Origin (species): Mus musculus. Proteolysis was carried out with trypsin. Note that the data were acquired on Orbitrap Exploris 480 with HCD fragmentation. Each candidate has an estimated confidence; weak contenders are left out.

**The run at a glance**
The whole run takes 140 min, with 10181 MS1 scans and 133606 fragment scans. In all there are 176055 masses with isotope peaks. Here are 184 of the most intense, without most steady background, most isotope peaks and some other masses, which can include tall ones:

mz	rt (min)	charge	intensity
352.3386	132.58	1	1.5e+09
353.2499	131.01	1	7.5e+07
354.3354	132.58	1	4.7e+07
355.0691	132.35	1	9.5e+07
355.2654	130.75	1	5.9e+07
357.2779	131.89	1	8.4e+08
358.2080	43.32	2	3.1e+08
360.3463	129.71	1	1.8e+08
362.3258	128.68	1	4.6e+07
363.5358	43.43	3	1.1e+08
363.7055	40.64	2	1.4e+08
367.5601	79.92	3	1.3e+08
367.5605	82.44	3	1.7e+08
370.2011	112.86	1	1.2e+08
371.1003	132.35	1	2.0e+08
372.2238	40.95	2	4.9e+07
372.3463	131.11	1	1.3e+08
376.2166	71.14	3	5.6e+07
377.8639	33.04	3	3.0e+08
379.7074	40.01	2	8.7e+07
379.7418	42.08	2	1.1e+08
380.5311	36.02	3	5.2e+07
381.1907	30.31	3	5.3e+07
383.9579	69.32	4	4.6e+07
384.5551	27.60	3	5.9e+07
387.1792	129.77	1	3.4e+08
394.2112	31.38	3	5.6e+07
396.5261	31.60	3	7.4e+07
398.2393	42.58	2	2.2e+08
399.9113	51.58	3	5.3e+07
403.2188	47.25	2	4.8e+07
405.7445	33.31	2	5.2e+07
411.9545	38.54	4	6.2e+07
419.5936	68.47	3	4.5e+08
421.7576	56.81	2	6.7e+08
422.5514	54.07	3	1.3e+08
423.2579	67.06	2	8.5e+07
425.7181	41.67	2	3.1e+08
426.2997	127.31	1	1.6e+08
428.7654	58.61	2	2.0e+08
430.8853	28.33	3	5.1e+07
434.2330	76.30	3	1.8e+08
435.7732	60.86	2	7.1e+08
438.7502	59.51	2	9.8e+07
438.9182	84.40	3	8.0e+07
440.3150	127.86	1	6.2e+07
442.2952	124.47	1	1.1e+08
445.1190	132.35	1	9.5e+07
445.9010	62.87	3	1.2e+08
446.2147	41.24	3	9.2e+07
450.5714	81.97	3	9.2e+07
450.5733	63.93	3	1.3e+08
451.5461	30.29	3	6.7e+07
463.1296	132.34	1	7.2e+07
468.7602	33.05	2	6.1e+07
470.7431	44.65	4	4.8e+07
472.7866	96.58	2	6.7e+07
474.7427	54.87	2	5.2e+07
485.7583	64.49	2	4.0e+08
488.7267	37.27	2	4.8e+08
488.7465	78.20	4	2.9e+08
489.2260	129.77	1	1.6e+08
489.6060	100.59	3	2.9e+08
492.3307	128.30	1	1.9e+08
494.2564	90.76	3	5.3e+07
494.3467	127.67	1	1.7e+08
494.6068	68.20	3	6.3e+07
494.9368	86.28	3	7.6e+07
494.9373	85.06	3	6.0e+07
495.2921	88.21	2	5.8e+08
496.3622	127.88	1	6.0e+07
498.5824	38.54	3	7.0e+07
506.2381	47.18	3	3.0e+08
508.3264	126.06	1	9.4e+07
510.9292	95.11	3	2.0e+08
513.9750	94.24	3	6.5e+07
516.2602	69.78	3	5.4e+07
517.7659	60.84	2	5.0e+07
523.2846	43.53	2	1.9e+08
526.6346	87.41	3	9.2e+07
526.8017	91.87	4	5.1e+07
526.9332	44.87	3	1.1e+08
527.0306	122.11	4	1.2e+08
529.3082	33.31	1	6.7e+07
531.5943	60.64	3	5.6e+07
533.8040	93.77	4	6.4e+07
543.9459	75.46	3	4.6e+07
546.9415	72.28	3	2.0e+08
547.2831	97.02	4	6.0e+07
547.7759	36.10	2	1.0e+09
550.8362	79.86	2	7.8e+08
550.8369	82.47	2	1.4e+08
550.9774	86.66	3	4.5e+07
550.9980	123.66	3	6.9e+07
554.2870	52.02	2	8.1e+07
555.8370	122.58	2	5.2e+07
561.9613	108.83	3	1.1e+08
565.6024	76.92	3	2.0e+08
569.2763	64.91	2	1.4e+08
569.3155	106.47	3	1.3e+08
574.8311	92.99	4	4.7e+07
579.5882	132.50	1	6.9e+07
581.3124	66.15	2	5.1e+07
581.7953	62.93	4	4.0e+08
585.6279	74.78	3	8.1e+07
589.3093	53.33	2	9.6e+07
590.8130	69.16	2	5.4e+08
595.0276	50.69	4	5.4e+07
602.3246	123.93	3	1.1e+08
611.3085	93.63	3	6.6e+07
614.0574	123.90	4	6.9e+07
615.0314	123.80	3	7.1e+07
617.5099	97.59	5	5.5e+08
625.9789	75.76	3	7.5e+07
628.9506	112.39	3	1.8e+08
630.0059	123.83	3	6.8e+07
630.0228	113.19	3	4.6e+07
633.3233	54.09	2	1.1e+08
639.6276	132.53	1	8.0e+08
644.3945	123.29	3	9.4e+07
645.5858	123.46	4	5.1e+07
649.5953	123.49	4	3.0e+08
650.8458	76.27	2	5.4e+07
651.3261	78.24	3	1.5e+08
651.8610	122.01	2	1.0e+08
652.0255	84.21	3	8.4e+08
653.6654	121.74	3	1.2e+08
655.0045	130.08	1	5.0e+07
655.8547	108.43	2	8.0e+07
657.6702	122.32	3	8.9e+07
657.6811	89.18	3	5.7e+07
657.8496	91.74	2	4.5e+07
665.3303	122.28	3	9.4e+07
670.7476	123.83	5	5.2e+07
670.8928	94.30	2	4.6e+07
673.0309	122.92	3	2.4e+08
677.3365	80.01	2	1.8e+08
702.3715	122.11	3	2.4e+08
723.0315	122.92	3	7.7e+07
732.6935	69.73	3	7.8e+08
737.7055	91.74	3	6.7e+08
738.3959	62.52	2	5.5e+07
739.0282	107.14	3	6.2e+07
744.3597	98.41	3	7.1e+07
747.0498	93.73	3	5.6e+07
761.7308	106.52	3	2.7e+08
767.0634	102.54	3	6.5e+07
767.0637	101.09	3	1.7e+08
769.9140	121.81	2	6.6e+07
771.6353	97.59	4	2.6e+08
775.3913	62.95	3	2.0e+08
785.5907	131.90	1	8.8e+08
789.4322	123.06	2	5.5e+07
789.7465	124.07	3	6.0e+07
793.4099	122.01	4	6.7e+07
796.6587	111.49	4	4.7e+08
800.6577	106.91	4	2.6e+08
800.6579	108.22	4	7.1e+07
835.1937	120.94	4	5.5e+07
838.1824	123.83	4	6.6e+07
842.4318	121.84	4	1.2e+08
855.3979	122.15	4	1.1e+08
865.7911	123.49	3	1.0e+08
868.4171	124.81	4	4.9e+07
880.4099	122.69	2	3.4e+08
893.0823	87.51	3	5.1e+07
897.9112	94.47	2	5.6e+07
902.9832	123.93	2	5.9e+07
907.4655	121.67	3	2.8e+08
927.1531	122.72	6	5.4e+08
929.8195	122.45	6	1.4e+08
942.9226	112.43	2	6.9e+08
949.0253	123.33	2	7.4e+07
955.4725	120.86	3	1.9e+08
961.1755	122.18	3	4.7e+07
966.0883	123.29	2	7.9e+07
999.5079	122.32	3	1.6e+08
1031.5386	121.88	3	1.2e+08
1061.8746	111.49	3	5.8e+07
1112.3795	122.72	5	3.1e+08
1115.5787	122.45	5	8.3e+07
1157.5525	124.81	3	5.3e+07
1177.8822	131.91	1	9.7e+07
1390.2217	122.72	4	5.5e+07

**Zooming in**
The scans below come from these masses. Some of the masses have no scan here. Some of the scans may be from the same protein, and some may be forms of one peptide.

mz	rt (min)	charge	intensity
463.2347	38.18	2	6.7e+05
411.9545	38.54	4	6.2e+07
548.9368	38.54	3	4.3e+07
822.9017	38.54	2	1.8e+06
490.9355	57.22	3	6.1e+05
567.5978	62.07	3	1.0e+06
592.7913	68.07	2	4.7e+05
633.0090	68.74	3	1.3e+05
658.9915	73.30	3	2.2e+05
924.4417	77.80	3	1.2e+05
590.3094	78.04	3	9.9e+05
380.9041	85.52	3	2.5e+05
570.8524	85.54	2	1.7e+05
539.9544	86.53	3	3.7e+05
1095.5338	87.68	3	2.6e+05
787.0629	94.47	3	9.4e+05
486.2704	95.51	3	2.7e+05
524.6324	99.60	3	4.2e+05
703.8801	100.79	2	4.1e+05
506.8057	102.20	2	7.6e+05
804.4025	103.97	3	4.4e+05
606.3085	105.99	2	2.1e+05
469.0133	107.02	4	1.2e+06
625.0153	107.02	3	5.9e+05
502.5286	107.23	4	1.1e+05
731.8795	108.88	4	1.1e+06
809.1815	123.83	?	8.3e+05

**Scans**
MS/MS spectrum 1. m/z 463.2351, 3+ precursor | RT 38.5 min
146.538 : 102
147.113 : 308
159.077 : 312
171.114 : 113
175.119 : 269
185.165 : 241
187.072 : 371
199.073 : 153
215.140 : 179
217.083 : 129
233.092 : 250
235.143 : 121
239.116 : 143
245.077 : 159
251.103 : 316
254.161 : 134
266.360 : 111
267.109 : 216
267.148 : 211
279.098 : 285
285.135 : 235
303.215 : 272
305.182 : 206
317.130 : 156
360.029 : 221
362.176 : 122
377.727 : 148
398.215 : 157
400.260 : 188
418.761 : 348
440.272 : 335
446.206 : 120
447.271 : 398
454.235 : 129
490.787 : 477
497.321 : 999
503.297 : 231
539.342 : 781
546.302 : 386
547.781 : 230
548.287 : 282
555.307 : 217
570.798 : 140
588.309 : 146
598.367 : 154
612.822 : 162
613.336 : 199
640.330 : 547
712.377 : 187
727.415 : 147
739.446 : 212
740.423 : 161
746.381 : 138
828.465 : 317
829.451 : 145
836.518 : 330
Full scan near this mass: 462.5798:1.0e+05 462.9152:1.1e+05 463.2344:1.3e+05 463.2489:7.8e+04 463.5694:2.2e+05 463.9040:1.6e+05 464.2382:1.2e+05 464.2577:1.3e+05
Assigned peaks:
147.113,y1 +K
303.215,y2 +R
440.272,y3 +H
539.342,y4 +V
836.518,y7 +PSI
418.761,y7^2+
447.271,y8^2+ +G
490.787,y9^2+ +S
555.307,y10^2+ +E
612.822,y11^2+ +D
279.098,b2 +YD
546.302,y10-H2O^2+
251.103,a2
Rank 1: YDESGPSIVHRK (prob. 99%)
Source protein: Actin, cytoplasmic 2 (Actg1, P63260) (or a close relative)

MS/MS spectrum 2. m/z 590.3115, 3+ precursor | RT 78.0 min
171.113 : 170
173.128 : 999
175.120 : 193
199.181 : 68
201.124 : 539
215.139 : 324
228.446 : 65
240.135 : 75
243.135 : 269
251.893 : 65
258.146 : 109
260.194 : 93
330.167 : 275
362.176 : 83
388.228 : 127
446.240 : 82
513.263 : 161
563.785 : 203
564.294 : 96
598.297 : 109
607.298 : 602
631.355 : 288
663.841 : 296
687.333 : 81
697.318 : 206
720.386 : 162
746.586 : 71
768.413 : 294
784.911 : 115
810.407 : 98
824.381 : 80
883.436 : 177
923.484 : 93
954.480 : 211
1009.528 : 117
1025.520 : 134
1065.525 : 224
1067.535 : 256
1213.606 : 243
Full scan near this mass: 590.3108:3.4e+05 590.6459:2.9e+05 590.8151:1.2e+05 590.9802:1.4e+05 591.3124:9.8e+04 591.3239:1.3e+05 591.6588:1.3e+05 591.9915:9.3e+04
Assigned peaks:
175.120,y1 +R
631.355,y6
768.413,y7 +H
883.436,y8 +D
954.480,y9 +A
1025.520,y10 +A
513.263,y10^2+
563.785,y11^2+ +T
1213.606,y12 +S
607.298,y12^2+
663.841,y13^2+ +I
720.386,y14^2+ +L
784.911,y15^2+ +E
201.124,b2 +SL
330.167,b3 +E
598.297,y12-H2O^2+
173.128,a2
215.139,int(LE-CO)
243.135,int(LE)
Rank 1: SLELISTAADHSNAAIR (prob. 99%)
Source protein: FYVE, RhoGEF and PH domain-containing protein 3 (Fgd3, O88842)

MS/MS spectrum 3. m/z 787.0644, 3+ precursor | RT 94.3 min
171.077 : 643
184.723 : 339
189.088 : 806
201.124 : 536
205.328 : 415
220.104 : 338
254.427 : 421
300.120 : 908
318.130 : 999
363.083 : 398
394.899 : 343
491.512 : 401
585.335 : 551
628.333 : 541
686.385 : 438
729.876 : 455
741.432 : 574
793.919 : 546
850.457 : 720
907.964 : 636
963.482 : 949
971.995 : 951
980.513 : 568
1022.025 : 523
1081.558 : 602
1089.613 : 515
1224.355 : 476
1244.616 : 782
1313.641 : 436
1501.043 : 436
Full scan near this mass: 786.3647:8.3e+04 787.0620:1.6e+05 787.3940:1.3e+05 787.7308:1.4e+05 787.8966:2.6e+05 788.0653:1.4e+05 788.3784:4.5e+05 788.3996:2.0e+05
Assigned peaks:
729.876,y12^2+
793.919,y13^2+ +Q
850.457,y14^2+ +L
907.964,y15^2+ +D
971.995,y16^2+ +Q
189.088,b2 +TS
318.130,b3 +E
963.482,y16-NH3^2+
171.077,b2-H2O
300.120,b3-H2O
201.124,int(SI)
Rank 1: TSEVQDLQDEVQRESINLQK (prob. 90%)
Source protein: Epidermal growth factor receptor substrate 15 (Eps15, P42567)

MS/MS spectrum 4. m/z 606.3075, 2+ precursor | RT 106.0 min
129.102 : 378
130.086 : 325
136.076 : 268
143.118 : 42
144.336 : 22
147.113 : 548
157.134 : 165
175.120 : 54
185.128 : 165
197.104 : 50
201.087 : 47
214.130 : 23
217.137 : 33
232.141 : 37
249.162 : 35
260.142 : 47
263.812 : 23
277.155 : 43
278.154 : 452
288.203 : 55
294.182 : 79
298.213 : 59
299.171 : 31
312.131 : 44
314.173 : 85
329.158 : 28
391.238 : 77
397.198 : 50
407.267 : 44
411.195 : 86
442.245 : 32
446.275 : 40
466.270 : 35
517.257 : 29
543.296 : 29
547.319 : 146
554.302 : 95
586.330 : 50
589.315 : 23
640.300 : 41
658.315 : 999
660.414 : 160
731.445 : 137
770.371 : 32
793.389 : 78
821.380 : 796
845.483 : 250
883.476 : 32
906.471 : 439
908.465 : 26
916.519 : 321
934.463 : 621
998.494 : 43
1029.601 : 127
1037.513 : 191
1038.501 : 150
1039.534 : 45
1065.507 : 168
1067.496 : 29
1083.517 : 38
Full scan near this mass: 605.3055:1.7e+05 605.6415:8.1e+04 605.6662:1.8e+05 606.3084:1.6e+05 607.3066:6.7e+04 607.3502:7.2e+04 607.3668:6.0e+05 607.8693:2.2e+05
Assigned peaks:
147.113,y1 +K
278.154,y2 +M
391.238,y3 +L
554.302,y4 +Y
770.371,y6 +TD
883.476,y7 +L
998.494,y8 +D
214.130,b2 +GR
329.158,b3 +D
442.245,b4 +L
543.296,b5 +T
658.315,b6 +D
821.380,b7 +Y
411.195,b7^2+
934.463,b8 +L
1065.507,b9 +M
129.102,y1-H2O
130.086,y1-NH3
260.142,y2-H2O
197.104,b2-NH3
312.131,b3-NH3
640.300,b6-H2O
793.389,a7
906.471,a8
1037.513,a9
249.162,int(YL-CO)
277.155,int(YL)
136.076,immonium Y
Rank 1: GRDLTDYLMK (prob. 99%)
Source protein: Actin, cytoplasmic 2 (Actg1, P63260) (or a close relative)

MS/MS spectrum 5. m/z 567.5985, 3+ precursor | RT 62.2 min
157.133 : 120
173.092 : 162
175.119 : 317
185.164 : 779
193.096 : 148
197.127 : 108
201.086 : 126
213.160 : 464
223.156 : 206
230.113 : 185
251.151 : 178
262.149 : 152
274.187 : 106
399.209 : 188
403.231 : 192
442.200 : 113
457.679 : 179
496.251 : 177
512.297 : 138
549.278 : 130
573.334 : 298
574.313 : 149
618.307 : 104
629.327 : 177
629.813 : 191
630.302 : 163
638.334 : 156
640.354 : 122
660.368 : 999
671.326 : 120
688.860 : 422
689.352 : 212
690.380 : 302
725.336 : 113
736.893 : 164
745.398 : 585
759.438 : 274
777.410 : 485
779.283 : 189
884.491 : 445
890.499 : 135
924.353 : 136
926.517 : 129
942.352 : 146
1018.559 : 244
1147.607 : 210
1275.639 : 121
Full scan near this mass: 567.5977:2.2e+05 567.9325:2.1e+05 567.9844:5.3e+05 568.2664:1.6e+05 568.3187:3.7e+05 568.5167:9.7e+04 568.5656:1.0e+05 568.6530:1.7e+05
Assigned peaks:
175.119,y1 +R
274.187,y2 +V
403.231,y3 +E
573.334,y5 +GL
660.368,y6 +S
759.438,y7 +V
173.092,b3^2+ +TDK
779.283,b7
942.352,b8 +Y
Rank 1: TDKDM[Oxidation]DGYVSGLEVR (prob. 99%)
Source protein: Epidermal growth factor receptor substrate 15 (Eps15, P42567)
Likely also present: LVLTQEQLHQLHSR (3+, m/z 567.98): b2 213.160, y2 262.149, y3 399.209, y4 512.297, y5 640.354, y6 777.410, y7 890.499, y8 1018.559

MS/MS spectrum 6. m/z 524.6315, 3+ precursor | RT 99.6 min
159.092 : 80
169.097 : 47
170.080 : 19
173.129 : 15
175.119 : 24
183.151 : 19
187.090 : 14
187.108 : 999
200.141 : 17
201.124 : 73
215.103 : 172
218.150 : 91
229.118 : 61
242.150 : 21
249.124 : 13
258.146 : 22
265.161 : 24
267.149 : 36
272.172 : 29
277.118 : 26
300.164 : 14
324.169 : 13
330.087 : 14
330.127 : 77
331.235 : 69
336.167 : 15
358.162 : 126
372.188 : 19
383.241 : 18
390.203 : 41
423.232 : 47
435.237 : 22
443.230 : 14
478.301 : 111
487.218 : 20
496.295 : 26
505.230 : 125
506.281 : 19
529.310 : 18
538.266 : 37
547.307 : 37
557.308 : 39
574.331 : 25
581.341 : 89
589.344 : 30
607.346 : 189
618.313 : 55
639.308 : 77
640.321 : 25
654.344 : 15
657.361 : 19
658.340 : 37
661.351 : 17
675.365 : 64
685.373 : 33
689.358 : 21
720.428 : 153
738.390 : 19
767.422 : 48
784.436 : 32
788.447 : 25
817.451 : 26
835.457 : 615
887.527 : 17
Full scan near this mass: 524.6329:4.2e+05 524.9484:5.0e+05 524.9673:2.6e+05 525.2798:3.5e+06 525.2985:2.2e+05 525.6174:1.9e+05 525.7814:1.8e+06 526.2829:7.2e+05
Assigned peaks:
547.307,y5
675.365,y6 +Q
788.447,y7 +I
887.527,y8 +V
258.146,b2 +KE
557.308,b4 +WI
685.373,b5 +Q
784.436,b6 +V
657.361,y6-H2O
658.340,y6-NH3
767.422,b6-NH3
529.310,a4
159.092,immonium W
Rank 1: KEWIQVIQATVEK (prob. 90%)
Source protein: FYVE, RhoGEF and PH domain-containing protein 3 (Fgd3, O88842)
Likely also present: DVDLEFLAK (2+, m/z 525.28): b2 215.103, y2 218.150, b3 330.127, y3 331.235, y4 478.301, y5 607.346, y6 720.428, y7 835.457

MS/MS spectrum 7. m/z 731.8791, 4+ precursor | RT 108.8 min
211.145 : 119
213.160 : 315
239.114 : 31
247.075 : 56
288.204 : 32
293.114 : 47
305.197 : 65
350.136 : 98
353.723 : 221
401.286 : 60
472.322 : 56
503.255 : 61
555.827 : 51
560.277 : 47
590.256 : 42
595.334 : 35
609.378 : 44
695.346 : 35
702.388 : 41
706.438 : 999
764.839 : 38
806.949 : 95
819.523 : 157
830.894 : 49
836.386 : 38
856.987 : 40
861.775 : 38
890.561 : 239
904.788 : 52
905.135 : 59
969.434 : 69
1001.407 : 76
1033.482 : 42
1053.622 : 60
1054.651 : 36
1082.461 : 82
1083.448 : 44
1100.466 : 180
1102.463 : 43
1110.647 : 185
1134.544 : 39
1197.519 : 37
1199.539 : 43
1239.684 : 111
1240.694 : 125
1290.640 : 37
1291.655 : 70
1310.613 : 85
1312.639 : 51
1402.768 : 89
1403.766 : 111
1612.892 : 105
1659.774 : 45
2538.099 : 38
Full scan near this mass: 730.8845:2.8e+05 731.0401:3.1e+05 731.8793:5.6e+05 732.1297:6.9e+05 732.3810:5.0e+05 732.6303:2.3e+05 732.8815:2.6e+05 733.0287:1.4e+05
Assigned peaks:
288.204,y2 +LR
401.286,y3 +I
472.322,y4 +A
609.378,y5 +H
305.197,y5^2+
706.438,y6 +P
353.723,y6^2+
819.523,y7 +L
890.561,y8 +A
1053.622,y9 +Y
1110.647,y10 +G
555.827,y10^2+
1239.684,y11 +E
1402.768,y12 +Y
1612.892,y14 +PI
806.949,y14^2+
904.788,y25^3+
213.160,b2 +IV
1312.639,b13
211.145,int(PI)
239.114,int(TH)
247.075,int(MD)
293.114,int(YE)
350.136,int(YEG)
503.255,int(PIYE)
560.277,int(PIYEG)
1240.694,y11 iso1
1403.766,y12 iso1
Rank 1: IVMDSGDGVTHTVPIYEGYALPHAILR (prob. 99%)
Source protein: Actin, cytoplasmic 2 (Actg1, P63260) (or a close relative)

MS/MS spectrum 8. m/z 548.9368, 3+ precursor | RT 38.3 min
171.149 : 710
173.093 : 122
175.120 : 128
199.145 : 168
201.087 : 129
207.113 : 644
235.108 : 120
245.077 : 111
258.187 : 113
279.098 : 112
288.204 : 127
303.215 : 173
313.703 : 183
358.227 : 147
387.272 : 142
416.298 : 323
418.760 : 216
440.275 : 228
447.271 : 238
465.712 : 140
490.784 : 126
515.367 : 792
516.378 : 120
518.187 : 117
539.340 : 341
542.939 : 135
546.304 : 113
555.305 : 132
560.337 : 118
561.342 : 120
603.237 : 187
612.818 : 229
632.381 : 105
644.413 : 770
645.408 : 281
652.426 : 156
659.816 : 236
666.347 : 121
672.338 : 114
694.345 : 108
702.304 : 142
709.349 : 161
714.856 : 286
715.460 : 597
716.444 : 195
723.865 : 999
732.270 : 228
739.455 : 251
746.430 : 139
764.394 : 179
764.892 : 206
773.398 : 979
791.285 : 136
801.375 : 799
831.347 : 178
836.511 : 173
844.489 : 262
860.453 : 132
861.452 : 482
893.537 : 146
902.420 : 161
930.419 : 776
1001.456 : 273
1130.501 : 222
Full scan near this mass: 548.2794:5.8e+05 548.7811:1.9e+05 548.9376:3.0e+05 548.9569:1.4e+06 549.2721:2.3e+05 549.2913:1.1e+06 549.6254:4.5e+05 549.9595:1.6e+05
Compared with scan 1, this peptide measures about 257.11 Da heavier. Shared peaks include scan 1's y3, y4, y7, y7^2+, y8^2+, y9^2+, y10^2+ and y11^2+.
Assigned peaks:
303.215,y2 +RK
440.275,y3 +H
539.340,y4 +V
652.426,y5 +I
739.455,y6 +S
836.511,y7 +P
418.760,y7^2+
893.537,y8 +G
447.271,y8^2+
490.784,y9^2+ +S
555.305,y10^2+ +E
612.818,y11^2+ +D
694.345,y12^2+ +Y
546.304,y10-H2O^2+
518.187,b4-H2O
791.285,b7-H2O
542.939,precursor-H2O^3+
Rank 1: QEYDESGPSIVHRK (prob. 99%)
Source protein: Actin, cytoplasmic 2 (Actg1, P63260) (or a close relative)
Likely also present: VVDRDSEEAEVIRK (3+, m/z 548.96): b2 199.145, y3 416.298, y4 515.367, y5 644.413, b7 801.375, y7 844.489, b8 930.419, b9 1001.456, b10 1130.501

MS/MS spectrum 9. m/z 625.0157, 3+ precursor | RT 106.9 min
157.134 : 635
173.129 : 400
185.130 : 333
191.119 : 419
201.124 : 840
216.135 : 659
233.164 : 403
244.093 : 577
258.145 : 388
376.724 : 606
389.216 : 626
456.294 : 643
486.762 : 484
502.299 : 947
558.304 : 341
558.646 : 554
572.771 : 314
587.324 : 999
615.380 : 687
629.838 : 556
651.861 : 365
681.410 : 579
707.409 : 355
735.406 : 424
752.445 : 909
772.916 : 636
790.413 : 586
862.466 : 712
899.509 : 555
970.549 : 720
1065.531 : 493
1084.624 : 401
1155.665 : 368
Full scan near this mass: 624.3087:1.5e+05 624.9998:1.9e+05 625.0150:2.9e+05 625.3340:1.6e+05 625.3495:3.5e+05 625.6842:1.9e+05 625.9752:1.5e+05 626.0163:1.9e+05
Assigned peaks:
389.216,y3 +NQK
502.299,y4 +I
615.380,y5 +L
752.445,y6 +H
376.724,y6^2+
899.509,y7 +F
970.549,y8 +A
772.916,y13^2+
587.324,y15^3+ +SK
201.124,b2 +LS
790.413,b7
629.838,b11^2+
258.145,y2-NH3
735.406,y6-NH3
173.129,a2
157.134,int(AL-CO)
185.130,int(AL)
216.135,int(SK)
244.093,int(DQ)
Rank 1: LSKDQFALAFHLINQK (prob. 99%)
Source protein: Epidermal growth factor receptor substrate 15 (Eps15, P42567)

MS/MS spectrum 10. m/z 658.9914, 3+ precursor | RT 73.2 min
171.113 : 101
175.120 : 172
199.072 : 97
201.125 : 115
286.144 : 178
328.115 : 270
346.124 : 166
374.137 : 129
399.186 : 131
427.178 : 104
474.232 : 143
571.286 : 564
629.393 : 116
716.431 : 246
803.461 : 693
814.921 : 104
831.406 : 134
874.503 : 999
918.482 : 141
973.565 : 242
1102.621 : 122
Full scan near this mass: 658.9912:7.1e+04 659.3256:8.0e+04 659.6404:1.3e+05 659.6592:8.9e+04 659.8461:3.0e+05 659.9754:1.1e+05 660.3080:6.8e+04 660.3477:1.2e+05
Assigned peaks:
175.120,y1 +R
474.232,y4 +PSD
571.286,y5 +P
831.406,y7 +M[Oxidation]I
171.113,b2 +GI
286.144,b3 +D
374.137,int(PEM[Oxidation])
Rank 1: GIDPPHSLTPEM[Oxidation]IPPSDR (prob. 90%)
Source protein: Epidermal growth factor receptor substrate 15 (Eps15, P42567)

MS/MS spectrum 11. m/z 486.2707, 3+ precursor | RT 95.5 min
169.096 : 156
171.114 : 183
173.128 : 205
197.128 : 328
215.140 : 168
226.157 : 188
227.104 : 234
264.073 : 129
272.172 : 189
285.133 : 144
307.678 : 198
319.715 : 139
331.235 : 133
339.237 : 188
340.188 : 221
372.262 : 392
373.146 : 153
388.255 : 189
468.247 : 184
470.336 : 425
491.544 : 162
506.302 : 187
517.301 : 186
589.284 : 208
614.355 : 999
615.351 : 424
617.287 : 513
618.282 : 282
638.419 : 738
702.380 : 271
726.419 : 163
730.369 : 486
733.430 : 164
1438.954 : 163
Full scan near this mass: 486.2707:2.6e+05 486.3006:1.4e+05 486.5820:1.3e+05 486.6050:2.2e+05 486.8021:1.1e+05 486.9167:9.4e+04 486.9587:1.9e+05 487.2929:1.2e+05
Assigned peaks:
388.255,y3 +LQK
517.301,y4 +E
614.355,y5 +P
307.678,y5^2+
285.133,b2 +FH
617.287,b5 +GQF
730.369,b6 +L
340.188,int(LPE)
468.247,int(PELQ)
Rank 1: FHGQFLLPELQK (prob. 99%)
Source protein: FYVE, RhoGEF and PH domain-containing protein 3 (Fgd3, O88842)

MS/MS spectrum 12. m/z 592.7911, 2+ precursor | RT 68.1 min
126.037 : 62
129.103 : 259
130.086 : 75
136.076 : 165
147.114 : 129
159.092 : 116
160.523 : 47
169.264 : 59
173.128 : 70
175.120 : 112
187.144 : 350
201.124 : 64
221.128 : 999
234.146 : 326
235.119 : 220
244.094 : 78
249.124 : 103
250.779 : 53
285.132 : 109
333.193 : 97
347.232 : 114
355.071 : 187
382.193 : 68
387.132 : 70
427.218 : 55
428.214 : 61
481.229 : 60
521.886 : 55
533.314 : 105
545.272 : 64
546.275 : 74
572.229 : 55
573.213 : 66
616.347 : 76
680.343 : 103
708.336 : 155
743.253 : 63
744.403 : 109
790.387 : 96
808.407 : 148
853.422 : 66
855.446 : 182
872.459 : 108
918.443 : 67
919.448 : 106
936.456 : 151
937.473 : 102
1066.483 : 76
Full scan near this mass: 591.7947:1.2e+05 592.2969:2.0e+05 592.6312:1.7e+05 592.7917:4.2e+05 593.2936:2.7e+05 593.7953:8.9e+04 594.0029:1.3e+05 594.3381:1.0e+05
Assigned peaks:
147.114,y1 +K
234.146,y2 +S
347.232,y3 +I
533.314,y4 +W
680.343,y5 +M[Oxidation]
808.407,y6 +Q
936.456,y7 +Q
249.124,b2 +TF
129.103,y1-H2O
130.086,y1-NH3
616.347,y5-CH4SO
744.403,y6-CH4SO
790.387,y6-H2O
918.443,y7-H2O
919.448,y7-NH3
221.128,a2
173.128,int(IS-CO)
201.124,int(IS)
159.092,immonium W
Rank 1: TFQQM[Oxidation]WISK (prob. 99%)
Source protein: Actin, cytoplasmic 2 (Actg1, P63260) (or a close relative)

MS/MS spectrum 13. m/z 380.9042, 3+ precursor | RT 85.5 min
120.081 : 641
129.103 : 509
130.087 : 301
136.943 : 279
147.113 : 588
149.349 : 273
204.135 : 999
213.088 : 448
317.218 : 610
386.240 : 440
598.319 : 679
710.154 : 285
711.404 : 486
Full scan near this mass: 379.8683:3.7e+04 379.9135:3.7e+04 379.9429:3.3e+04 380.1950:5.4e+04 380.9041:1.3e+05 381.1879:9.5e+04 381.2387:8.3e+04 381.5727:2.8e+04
Assigned peaks:
147.113,y1 +K
204.135,y2 +G
317.218,y3 +L
386.240,b4
598.319,b6 +PD
711.404,b7 +L
129.103,y1-H2O
130.087,y1-NH3
213.088,int(PD)
Rank 1: KSGLPDLILGK (prob. 99%)
Source protein: Epidermal growth factor receptor substrate 15 (Eps15, P42567)

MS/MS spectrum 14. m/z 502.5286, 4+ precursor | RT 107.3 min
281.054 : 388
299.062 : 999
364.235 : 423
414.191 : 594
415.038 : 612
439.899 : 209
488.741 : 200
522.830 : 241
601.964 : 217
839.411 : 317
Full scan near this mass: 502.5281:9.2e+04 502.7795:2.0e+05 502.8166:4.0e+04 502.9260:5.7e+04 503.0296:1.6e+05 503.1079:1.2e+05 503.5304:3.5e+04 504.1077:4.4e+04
Assigned peaks:
839.411,y7
488.741,y8^2+ +H
364.235,b3 +LLH
Rank 1: LLHIAQELLHTEEAYVK (prob. 60%)
Source protein: FYVE, RhoGEF and PH domain-containing protein 3 (Fgd3, O88842), if the peptide is right

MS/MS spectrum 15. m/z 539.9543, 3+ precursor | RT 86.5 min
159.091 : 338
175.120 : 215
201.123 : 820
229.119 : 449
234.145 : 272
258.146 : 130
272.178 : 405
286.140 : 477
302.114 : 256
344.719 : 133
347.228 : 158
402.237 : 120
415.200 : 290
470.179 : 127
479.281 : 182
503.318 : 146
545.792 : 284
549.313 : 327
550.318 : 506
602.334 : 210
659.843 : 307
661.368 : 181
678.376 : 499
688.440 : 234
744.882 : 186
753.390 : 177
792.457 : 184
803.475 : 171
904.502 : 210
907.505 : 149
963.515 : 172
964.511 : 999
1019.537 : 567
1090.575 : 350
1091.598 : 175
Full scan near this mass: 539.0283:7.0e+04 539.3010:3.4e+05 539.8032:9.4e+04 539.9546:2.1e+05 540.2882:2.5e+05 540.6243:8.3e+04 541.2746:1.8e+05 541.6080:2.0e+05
Assigned peaks:
234.145,y2 +SK
347.228,y3 +L
503.318,y5 +GV
688.440,y7 +GK
344.719,y7^2+
803.475,y8 +D
402.237,y8^2+
904.502,y9 +T
1019.537,y10 +D
1090.575,y11 +A
545.792,y11^2+
602.334,y12^2+ +L
659.843,y13^2+ +D
415.200,b3 +IWD
272.178,a2
201.123,int(LS)
229.119,int(DL)
302.114,int(WD)
159.091,immonium W
Rank 1: IWDLADTDGKGVLSK (prob. 99%)
Source protein: Epidermal growth factor receptor substrate 15 (Eps15, P42567)

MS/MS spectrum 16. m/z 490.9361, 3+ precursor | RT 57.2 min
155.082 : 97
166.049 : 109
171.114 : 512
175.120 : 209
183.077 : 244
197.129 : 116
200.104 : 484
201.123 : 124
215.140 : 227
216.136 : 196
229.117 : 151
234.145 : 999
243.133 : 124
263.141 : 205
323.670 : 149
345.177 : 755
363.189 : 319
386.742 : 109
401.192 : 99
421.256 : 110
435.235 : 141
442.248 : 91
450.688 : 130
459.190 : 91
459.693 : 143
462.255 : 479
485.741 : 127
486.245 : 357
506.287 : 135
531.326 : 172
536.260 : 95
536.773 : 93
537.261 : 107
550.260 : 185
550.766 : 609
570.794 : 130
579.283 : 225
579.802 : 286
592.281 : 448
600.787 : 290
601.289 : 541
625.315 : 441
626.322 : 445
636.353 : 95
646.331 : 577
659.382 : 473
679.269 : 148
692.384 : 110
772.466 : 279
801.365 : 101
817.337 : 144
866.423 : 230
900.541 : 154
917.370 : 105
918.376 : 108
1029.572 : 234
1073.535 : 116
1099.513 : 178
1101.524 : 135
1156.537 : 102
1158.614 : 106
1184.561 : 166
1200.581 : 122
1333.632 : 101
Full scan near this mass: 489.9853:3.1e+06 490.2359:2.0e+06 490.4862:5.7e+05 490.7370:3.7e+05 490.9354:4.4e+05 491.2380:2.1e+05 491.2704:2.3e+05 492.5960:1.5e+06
Assigned peaks:
531.326,y4
659.382,y5 +Q
772.466,y6 +L
386.742,y6^2+
900.541,y7 +Q
1029.572,y8 +E
1158.614,y9 +E
579.802,y9^2+
636.353,y10^2+ +L
200.104,b2 +AQ
442.248,y7-NH3^2+
506.287,y8-H2O^2+
570.794,y9-H2O^2+
183.077,b2-NH3
Rank 1: AQLEEQLQEVRK (prob. 99%)
Source protein: Epidermal growth factor receptor substrate 15 (Eps15, P42567)
Likely also present: AVIHYRDDETMYVESK (4+, m/z 489.73): b2 171.114, y2 234.145, y3 363.189, b4 421.256, y4 462.255, b9 1099.513

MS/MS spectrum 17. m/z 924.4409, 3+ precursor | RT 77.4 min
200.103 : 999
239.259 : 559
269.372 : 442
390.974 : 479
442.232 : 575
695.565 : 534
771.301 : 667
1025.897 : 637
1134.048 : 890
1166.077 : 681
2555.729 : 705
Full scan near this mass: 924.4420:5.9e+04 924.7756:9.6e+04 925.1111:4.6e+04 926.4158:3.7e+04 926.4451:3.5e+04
Assigned peaks:
771.301,y6
200.103,b2 +AQ
442.232,b4 +LE
Rank 1: AQLEPLQQHLQESQQEISSM[Oxidation]QM[Oxidation]R (prob. 60%)
Source protein: Epidermal growth factor receptor substrate 15 (Eps15, P42567), if the peptide is right

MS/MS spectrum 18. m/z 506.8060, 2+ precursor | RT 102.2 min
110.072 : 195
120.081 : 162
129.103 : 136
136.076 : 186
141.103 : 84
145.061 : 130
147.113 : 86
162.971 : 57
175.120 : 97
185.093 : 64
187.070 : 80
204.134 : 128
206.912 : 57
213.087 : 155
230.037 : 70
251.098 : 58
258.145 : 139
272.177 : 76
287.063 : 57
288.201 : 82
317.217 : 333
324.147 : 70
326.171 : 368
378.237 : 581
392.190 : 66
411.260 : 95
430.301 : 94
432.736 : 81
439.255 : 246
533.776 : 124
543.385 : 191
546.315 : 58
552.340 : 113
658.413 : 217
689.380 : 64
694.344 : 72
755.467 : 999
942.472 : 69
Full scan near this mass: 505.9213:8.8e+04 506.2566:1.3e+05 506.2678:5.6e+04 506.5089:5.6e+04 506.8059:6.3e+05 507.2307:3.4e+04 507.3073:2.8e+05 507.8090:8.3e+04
Relative to scan 13, this peptide measures about 128.09 Da lighter. Shared peaks include that scan's y1, y2 and y3. Shifted by that mass: scan 13's b4 to 258.145 (b3 here).
Assigned peaks:
147.113,y1 +K
204.134,y2 +G
317.217,y3 +L
430.301,y4 +I
543.385,y5 +L
658.413,y6 +D
755.467,y7 +P
378.237,y7^2+
145.061,b2 +SG
258.145,b3 +L
129.103,y1-H2O
185.093,int(PD-CO)
213.087,int(PD)
326.171,int(LPD)
439.255,int(LPDL)
552.340,int(PDLIL)
Rank 1: SGLPDLILGK (prob. 99%)
Source protein: Epidermal growth factor receptor substrate 15 (Eps15, P42567)

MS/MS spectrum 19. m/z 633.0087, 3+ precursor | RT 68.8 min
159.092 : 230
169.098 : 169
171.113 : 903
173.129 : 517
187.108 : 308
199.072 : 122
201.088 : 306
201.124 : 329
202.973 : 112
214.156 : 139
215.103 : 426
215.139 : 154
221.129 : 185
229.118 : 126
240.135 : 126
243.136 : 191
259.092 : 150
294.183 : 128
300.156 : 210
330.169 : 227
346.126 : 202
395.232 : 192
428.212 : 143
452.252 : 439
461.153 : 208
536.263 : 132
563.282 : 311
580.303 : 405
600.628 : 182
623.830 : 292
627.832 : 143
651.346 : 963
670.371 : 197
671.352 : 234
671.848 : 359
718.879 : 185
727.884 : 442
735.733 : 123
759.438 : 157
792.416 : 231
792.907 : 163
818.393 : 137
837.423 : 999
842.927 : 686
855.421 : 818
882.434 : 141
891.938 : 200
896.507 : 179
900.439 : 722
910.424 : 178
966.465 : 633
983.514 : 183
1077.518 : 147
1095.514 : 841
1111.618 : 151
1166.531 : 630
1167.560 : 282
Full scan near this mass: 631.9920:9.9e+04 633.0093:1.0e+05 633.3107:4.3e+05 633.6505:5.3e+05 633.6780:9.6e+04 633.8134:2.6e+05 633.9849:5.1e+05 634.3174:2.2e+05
Compared with scan 2, the neutral mass is about 128.09 Da heavier. The peaks in common include that scan's b2 and b3. Moved by the same mass, divided by the ion's charge: scan 2's y6 to 759.438 (y7 here), y7 to 896.507 (y8 here), y11^2+ to 627.832 (y12^2+ here), y12^2+ to 671.352 (y13^2+ here), y13^2+ to 727.884 (y14^2+ here).
Assigned peaks:
759.438,y7
896.507,y8 +H
627.832,y12^2+
671.352,y13^2+ +S
727.884,y14^2+ +I
201.124,b2 +SL
330.169,b3 +E
718.879,y14-H2O^2+
983.514,b10-H2O
173.129,a2
671.848,y13^2+ iso1
Rank 1: SLELISTAADHSNAAIRK (prob. 90%)
Source protein: FYVE, RhoGEF and PH domain-containing protein 3 (Fgd3, O88842)

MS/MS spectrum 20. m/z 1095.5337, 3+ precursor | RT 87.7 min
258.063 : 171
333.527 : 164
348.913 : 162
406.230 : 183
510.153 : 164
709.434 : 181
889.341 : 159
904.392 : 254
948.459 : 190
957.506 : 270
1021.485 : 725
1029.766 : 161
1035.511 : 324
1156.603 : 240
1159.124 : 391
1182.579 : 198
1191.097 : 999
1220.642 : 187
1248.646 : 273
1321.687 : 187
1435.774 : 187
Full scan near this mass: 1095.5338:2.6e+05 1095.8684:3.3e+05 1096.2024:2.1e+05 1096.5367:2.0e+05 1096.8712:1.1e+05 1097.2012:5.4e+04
Assigned peaks:
406.230,y4
1021.485,y9
1220.642,y11 +AK
1035.511,y20^2+
1191.097,y23^2+ +PTI
1321.687,y25^2+ +FN
904.392,b8
1182.579,y23-NH3^2+
Rank 1: VNNEDAFNPTISSSTSSVTIAKPM[Oxidation]LEETASK (prob. 60%)
Source protein: Epidermal growth factor receptor substrate 15 (Eps15, P42567), if the peptide is right

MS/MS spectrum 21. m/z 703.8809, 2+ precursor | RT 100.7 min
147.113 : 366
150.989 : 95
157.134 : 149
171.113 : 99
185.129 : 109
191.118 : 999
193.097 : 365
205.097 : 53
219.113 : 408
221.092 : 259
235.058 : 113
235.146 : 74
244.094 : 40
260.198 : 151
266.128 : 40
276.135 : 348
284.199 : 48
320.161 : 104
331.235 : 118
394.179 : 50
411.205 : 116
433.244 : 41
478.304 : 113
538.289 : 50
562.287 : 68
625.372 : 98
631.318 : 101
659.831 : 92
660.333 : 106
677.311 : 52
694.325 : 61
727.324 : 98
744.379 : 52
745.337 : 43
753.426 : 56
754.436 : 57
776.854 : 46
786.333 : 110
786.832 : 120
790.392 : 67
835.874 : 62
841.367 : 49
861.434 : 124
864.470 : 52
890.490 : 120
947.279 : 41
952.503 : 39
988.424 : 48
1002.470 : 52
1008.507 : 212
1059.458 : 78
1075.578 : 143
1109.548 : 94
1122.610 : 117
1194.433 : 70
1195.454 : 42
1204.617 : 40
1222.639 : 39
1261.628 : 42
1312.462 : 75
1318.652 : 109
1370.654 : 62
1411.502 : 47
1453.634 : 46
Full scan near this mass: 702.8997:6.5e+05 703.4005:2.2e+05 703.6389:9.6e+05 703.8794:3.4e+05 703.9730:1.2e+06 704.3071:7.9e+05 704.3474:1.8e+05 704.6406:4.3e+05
Assigned peaks:
147.113,y1 +K
562.287,y5
677.311,y6 +D
790.392,y7 +L
861.434,y8 +A
1008.507,y9 +F
1109.548,y10 +T
1222.639,y11 +L
185.129,b2 +AI
1204.617,y11-H2O
157.134,a2
Rank 1: AILTFALDSAEQK (prob. 99%)
Source protein: Exosome complex component RRP46 (Exosc5, Q9CRA8)

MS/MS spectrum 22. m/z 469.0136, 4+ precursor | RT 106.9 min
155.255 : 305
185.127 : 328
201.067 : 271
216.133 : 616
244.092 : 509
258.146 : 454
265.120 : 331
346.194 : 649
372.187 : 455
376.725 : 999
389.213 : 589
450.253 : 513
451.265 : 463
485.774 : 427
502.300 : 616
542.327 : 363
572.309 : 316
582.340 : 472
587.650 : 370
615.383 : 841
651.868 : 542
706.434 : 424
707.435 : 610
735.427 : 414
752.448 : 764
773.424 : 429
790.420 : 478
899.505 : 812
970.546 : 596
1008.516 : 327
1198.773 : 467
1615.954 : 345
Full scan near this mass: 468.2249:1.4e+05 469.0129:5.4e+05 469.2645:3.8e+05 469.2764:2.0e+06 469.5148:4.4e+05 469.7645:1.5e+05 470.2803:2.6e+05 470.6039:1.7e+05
Same neutral mass as scan 9, in a different charge state and at about the same time. Shared peaks include that scan's b7, y3, y4, y5, y6, y6^2+, y7 and y8.
Assigned peaks:
389.213,y3 +NQK
502.300,y4 +I
615.383,y5 +L
752.448,y6 +H
376.725,y6^2+
899.505,y7 +F
450.253,y7^2+
970.546,y8 +A
485.774,y8^2+
542.327,y9^2+ +L
572.309,b5
790.420,b7 +FA
258.146,y2-NH3
372.187,y3-NH3
735.427,y6-NH3
185.127,int(AL)
216.133,int(SK)
244.092,int(DQ)
Rank 1: LSKDQFALAFHLINQK (prob. 99%)
Source protein: Epidermal growth factor receptor substrate 15 (Eps15, P42567)

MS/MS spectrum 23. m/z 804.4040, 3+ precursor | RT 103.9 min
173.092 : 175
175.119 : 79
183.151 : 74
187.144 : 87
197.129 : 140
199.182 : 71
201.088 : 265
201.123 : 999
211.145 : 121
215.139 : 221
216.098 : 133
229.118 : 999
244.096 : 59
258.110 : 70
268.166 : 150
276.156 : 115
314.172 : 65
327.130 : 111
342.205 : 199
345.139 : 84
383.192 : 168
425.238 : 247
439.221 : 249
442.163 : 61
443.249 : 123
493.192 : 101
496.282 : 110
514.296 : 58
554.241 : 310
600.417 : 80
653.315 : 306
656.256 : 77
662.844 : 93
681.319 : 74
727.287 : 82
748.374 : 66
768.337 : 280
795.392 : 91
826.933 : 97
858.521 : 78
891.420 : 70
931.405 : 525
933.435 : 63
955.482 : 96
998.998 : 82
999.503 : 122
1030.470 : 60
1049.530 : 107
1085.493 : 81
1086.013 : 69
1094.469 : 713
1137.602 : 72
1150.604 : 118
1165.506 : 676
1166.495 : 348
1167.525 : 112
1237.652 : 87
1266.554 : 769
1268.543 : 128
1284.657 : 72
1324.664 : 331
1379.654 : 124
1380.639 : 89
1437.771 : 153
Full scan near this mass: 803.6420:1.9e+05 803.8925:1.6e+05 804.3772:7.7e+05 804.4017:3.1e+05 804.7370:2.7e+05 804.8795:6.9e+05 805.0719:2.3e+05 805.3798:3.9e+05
Assigned peaks:
175.119,y1 +R
600.417,y5
858.521,y7 +EE
1150.604,y9 +YE
1237.652,y10 +S
1324.664,y11 +S
662.844,y11^2+
1437.771,y12 +I
826.933,y14^2+ +SQ
955.482,y16^2+ +QE
998.998,y17^2+ +S
1049.530,y18^2+ +T
201.088,b2 +AE
314.172,b3 +I
173.092,a2
999.503,y17^2+ iso1
Rank 1: AEITSQESQISSYEEELLKAR (prob. 99%)
Source protein: Epidermal growth factor receptor substrate 15 (Eps15, P42567)
Likely also present: DLLTAYYDVDYEK (2+, m/z 804.38): b2 229.118, y2 276.156, b3 342.205, y3 439.221, b4 443.249, y5 653.315, y7 931.405, y8 1094.469, y9 1165.506, y10 1266.554

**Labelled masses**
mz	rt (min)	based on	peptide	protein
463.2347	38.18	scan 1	YDESGPSIVHRK	Actg1 (or a close relative)
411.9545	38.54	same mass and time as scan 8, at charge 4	QEYDESGPSIVHRK	Actg1 (or a close relative)
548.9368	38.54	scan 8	QEYDESGPSIVHRK	Actg1 (or a close relative)
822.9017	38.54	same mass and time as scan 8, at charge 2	QEYDESGPSIVHRK	Actg1 (or a close relative)
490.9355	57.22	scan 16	AQLEEQLQEVRK	Eps15
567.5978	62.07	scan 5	TDKDM[Oxidation]DGYVSGLEVR	Eps15
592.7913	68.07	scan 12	TFQQM[Oxidation]WISK	Actg1 (or a close relative)
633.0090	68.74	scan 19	SLELISTAADHSNAAIRK	Fgd3
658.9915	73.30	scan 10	GIDPPHSLTPEM[Oxidation]IPPSDR	Eps15
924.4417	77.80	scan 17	AQLEPLQQHLQESQQEISSM[Oxidation]QM[Oxidation]R (uncertain)	Eps15, if the peptide is right
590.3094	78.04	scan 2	SLELISTAADHSNAAIR	Fgd3
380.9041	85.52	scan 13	KSGLPDLILGK	Eps15
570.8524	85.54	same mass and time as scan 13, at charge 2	KSGLPDLILGK	Eps15
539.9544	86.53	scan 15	IWDLADTDGKGVLSK	Eps15
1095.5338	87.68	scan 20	VNNEDAFNPTISSSTSSVTIAKPM[Oxidation]LEETASK (uncertain)	Eps15, if the peptide is right
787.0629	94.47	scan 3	TSEVQDLQDEVQRESINLQK	Eps15
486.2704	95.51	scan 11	FHGQFLLPELQK	Fgd3
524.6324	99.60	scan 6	KEWIQVIQATVEK	Fgd3
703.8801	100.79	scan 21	AILTFALDSAEQK	Exosc5
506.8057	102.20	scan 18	SGLPDLILGK	Eps15
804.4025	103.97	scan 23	AEITSQESQISSYEEELLKAR	Eps15
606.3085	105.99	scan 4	GRDLTDYLMK	Actg1 (or a close relative)
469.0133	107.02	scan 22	LSKDQFALAFHLINQK	Eps15
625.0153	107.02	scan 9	LSKDQFALAFHLINQK	Eps15
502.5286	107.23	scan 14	LLHIAQELLHTEEAYVK (uncertain)	Fgd3, if the peptide is right
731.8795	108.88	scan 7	IVMDSGDGVTHTVPIYEGYALPHAILR	Actg1 (or a close relative)
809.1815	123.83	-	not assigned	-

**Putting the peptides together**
- Scans 1, 4, 7, 8 and 12: 5 peptides of Actin, cytoplasmic 2 (Actg1, P63260). These scans cover residues 151-177, 182-191 and 351-373 of its 375 residues. Each could also come from a close relative.
- Scans 2, 6, 11 and 19: 4 peptides of FYVE, RhoGEF and PH domain-containing protein 3 (Fgd3, O88842). These scans cover residues 206-217, 323-340 and 454-466 of its 733 residues. Scan 14 may belong here too.
- Scans 3, 5, 9, 10, 13, 15, 16, 18, 22 and 23: 9 peptides of Epidermal growth factor receptor substrate 15 (Eps15, P42567). These scans cover residues 45-70, 235-249, 277-292, 296-313, 367-386, 406-417 and 431-451 of its 897 residues. Scans 17 and 20 may belong here too.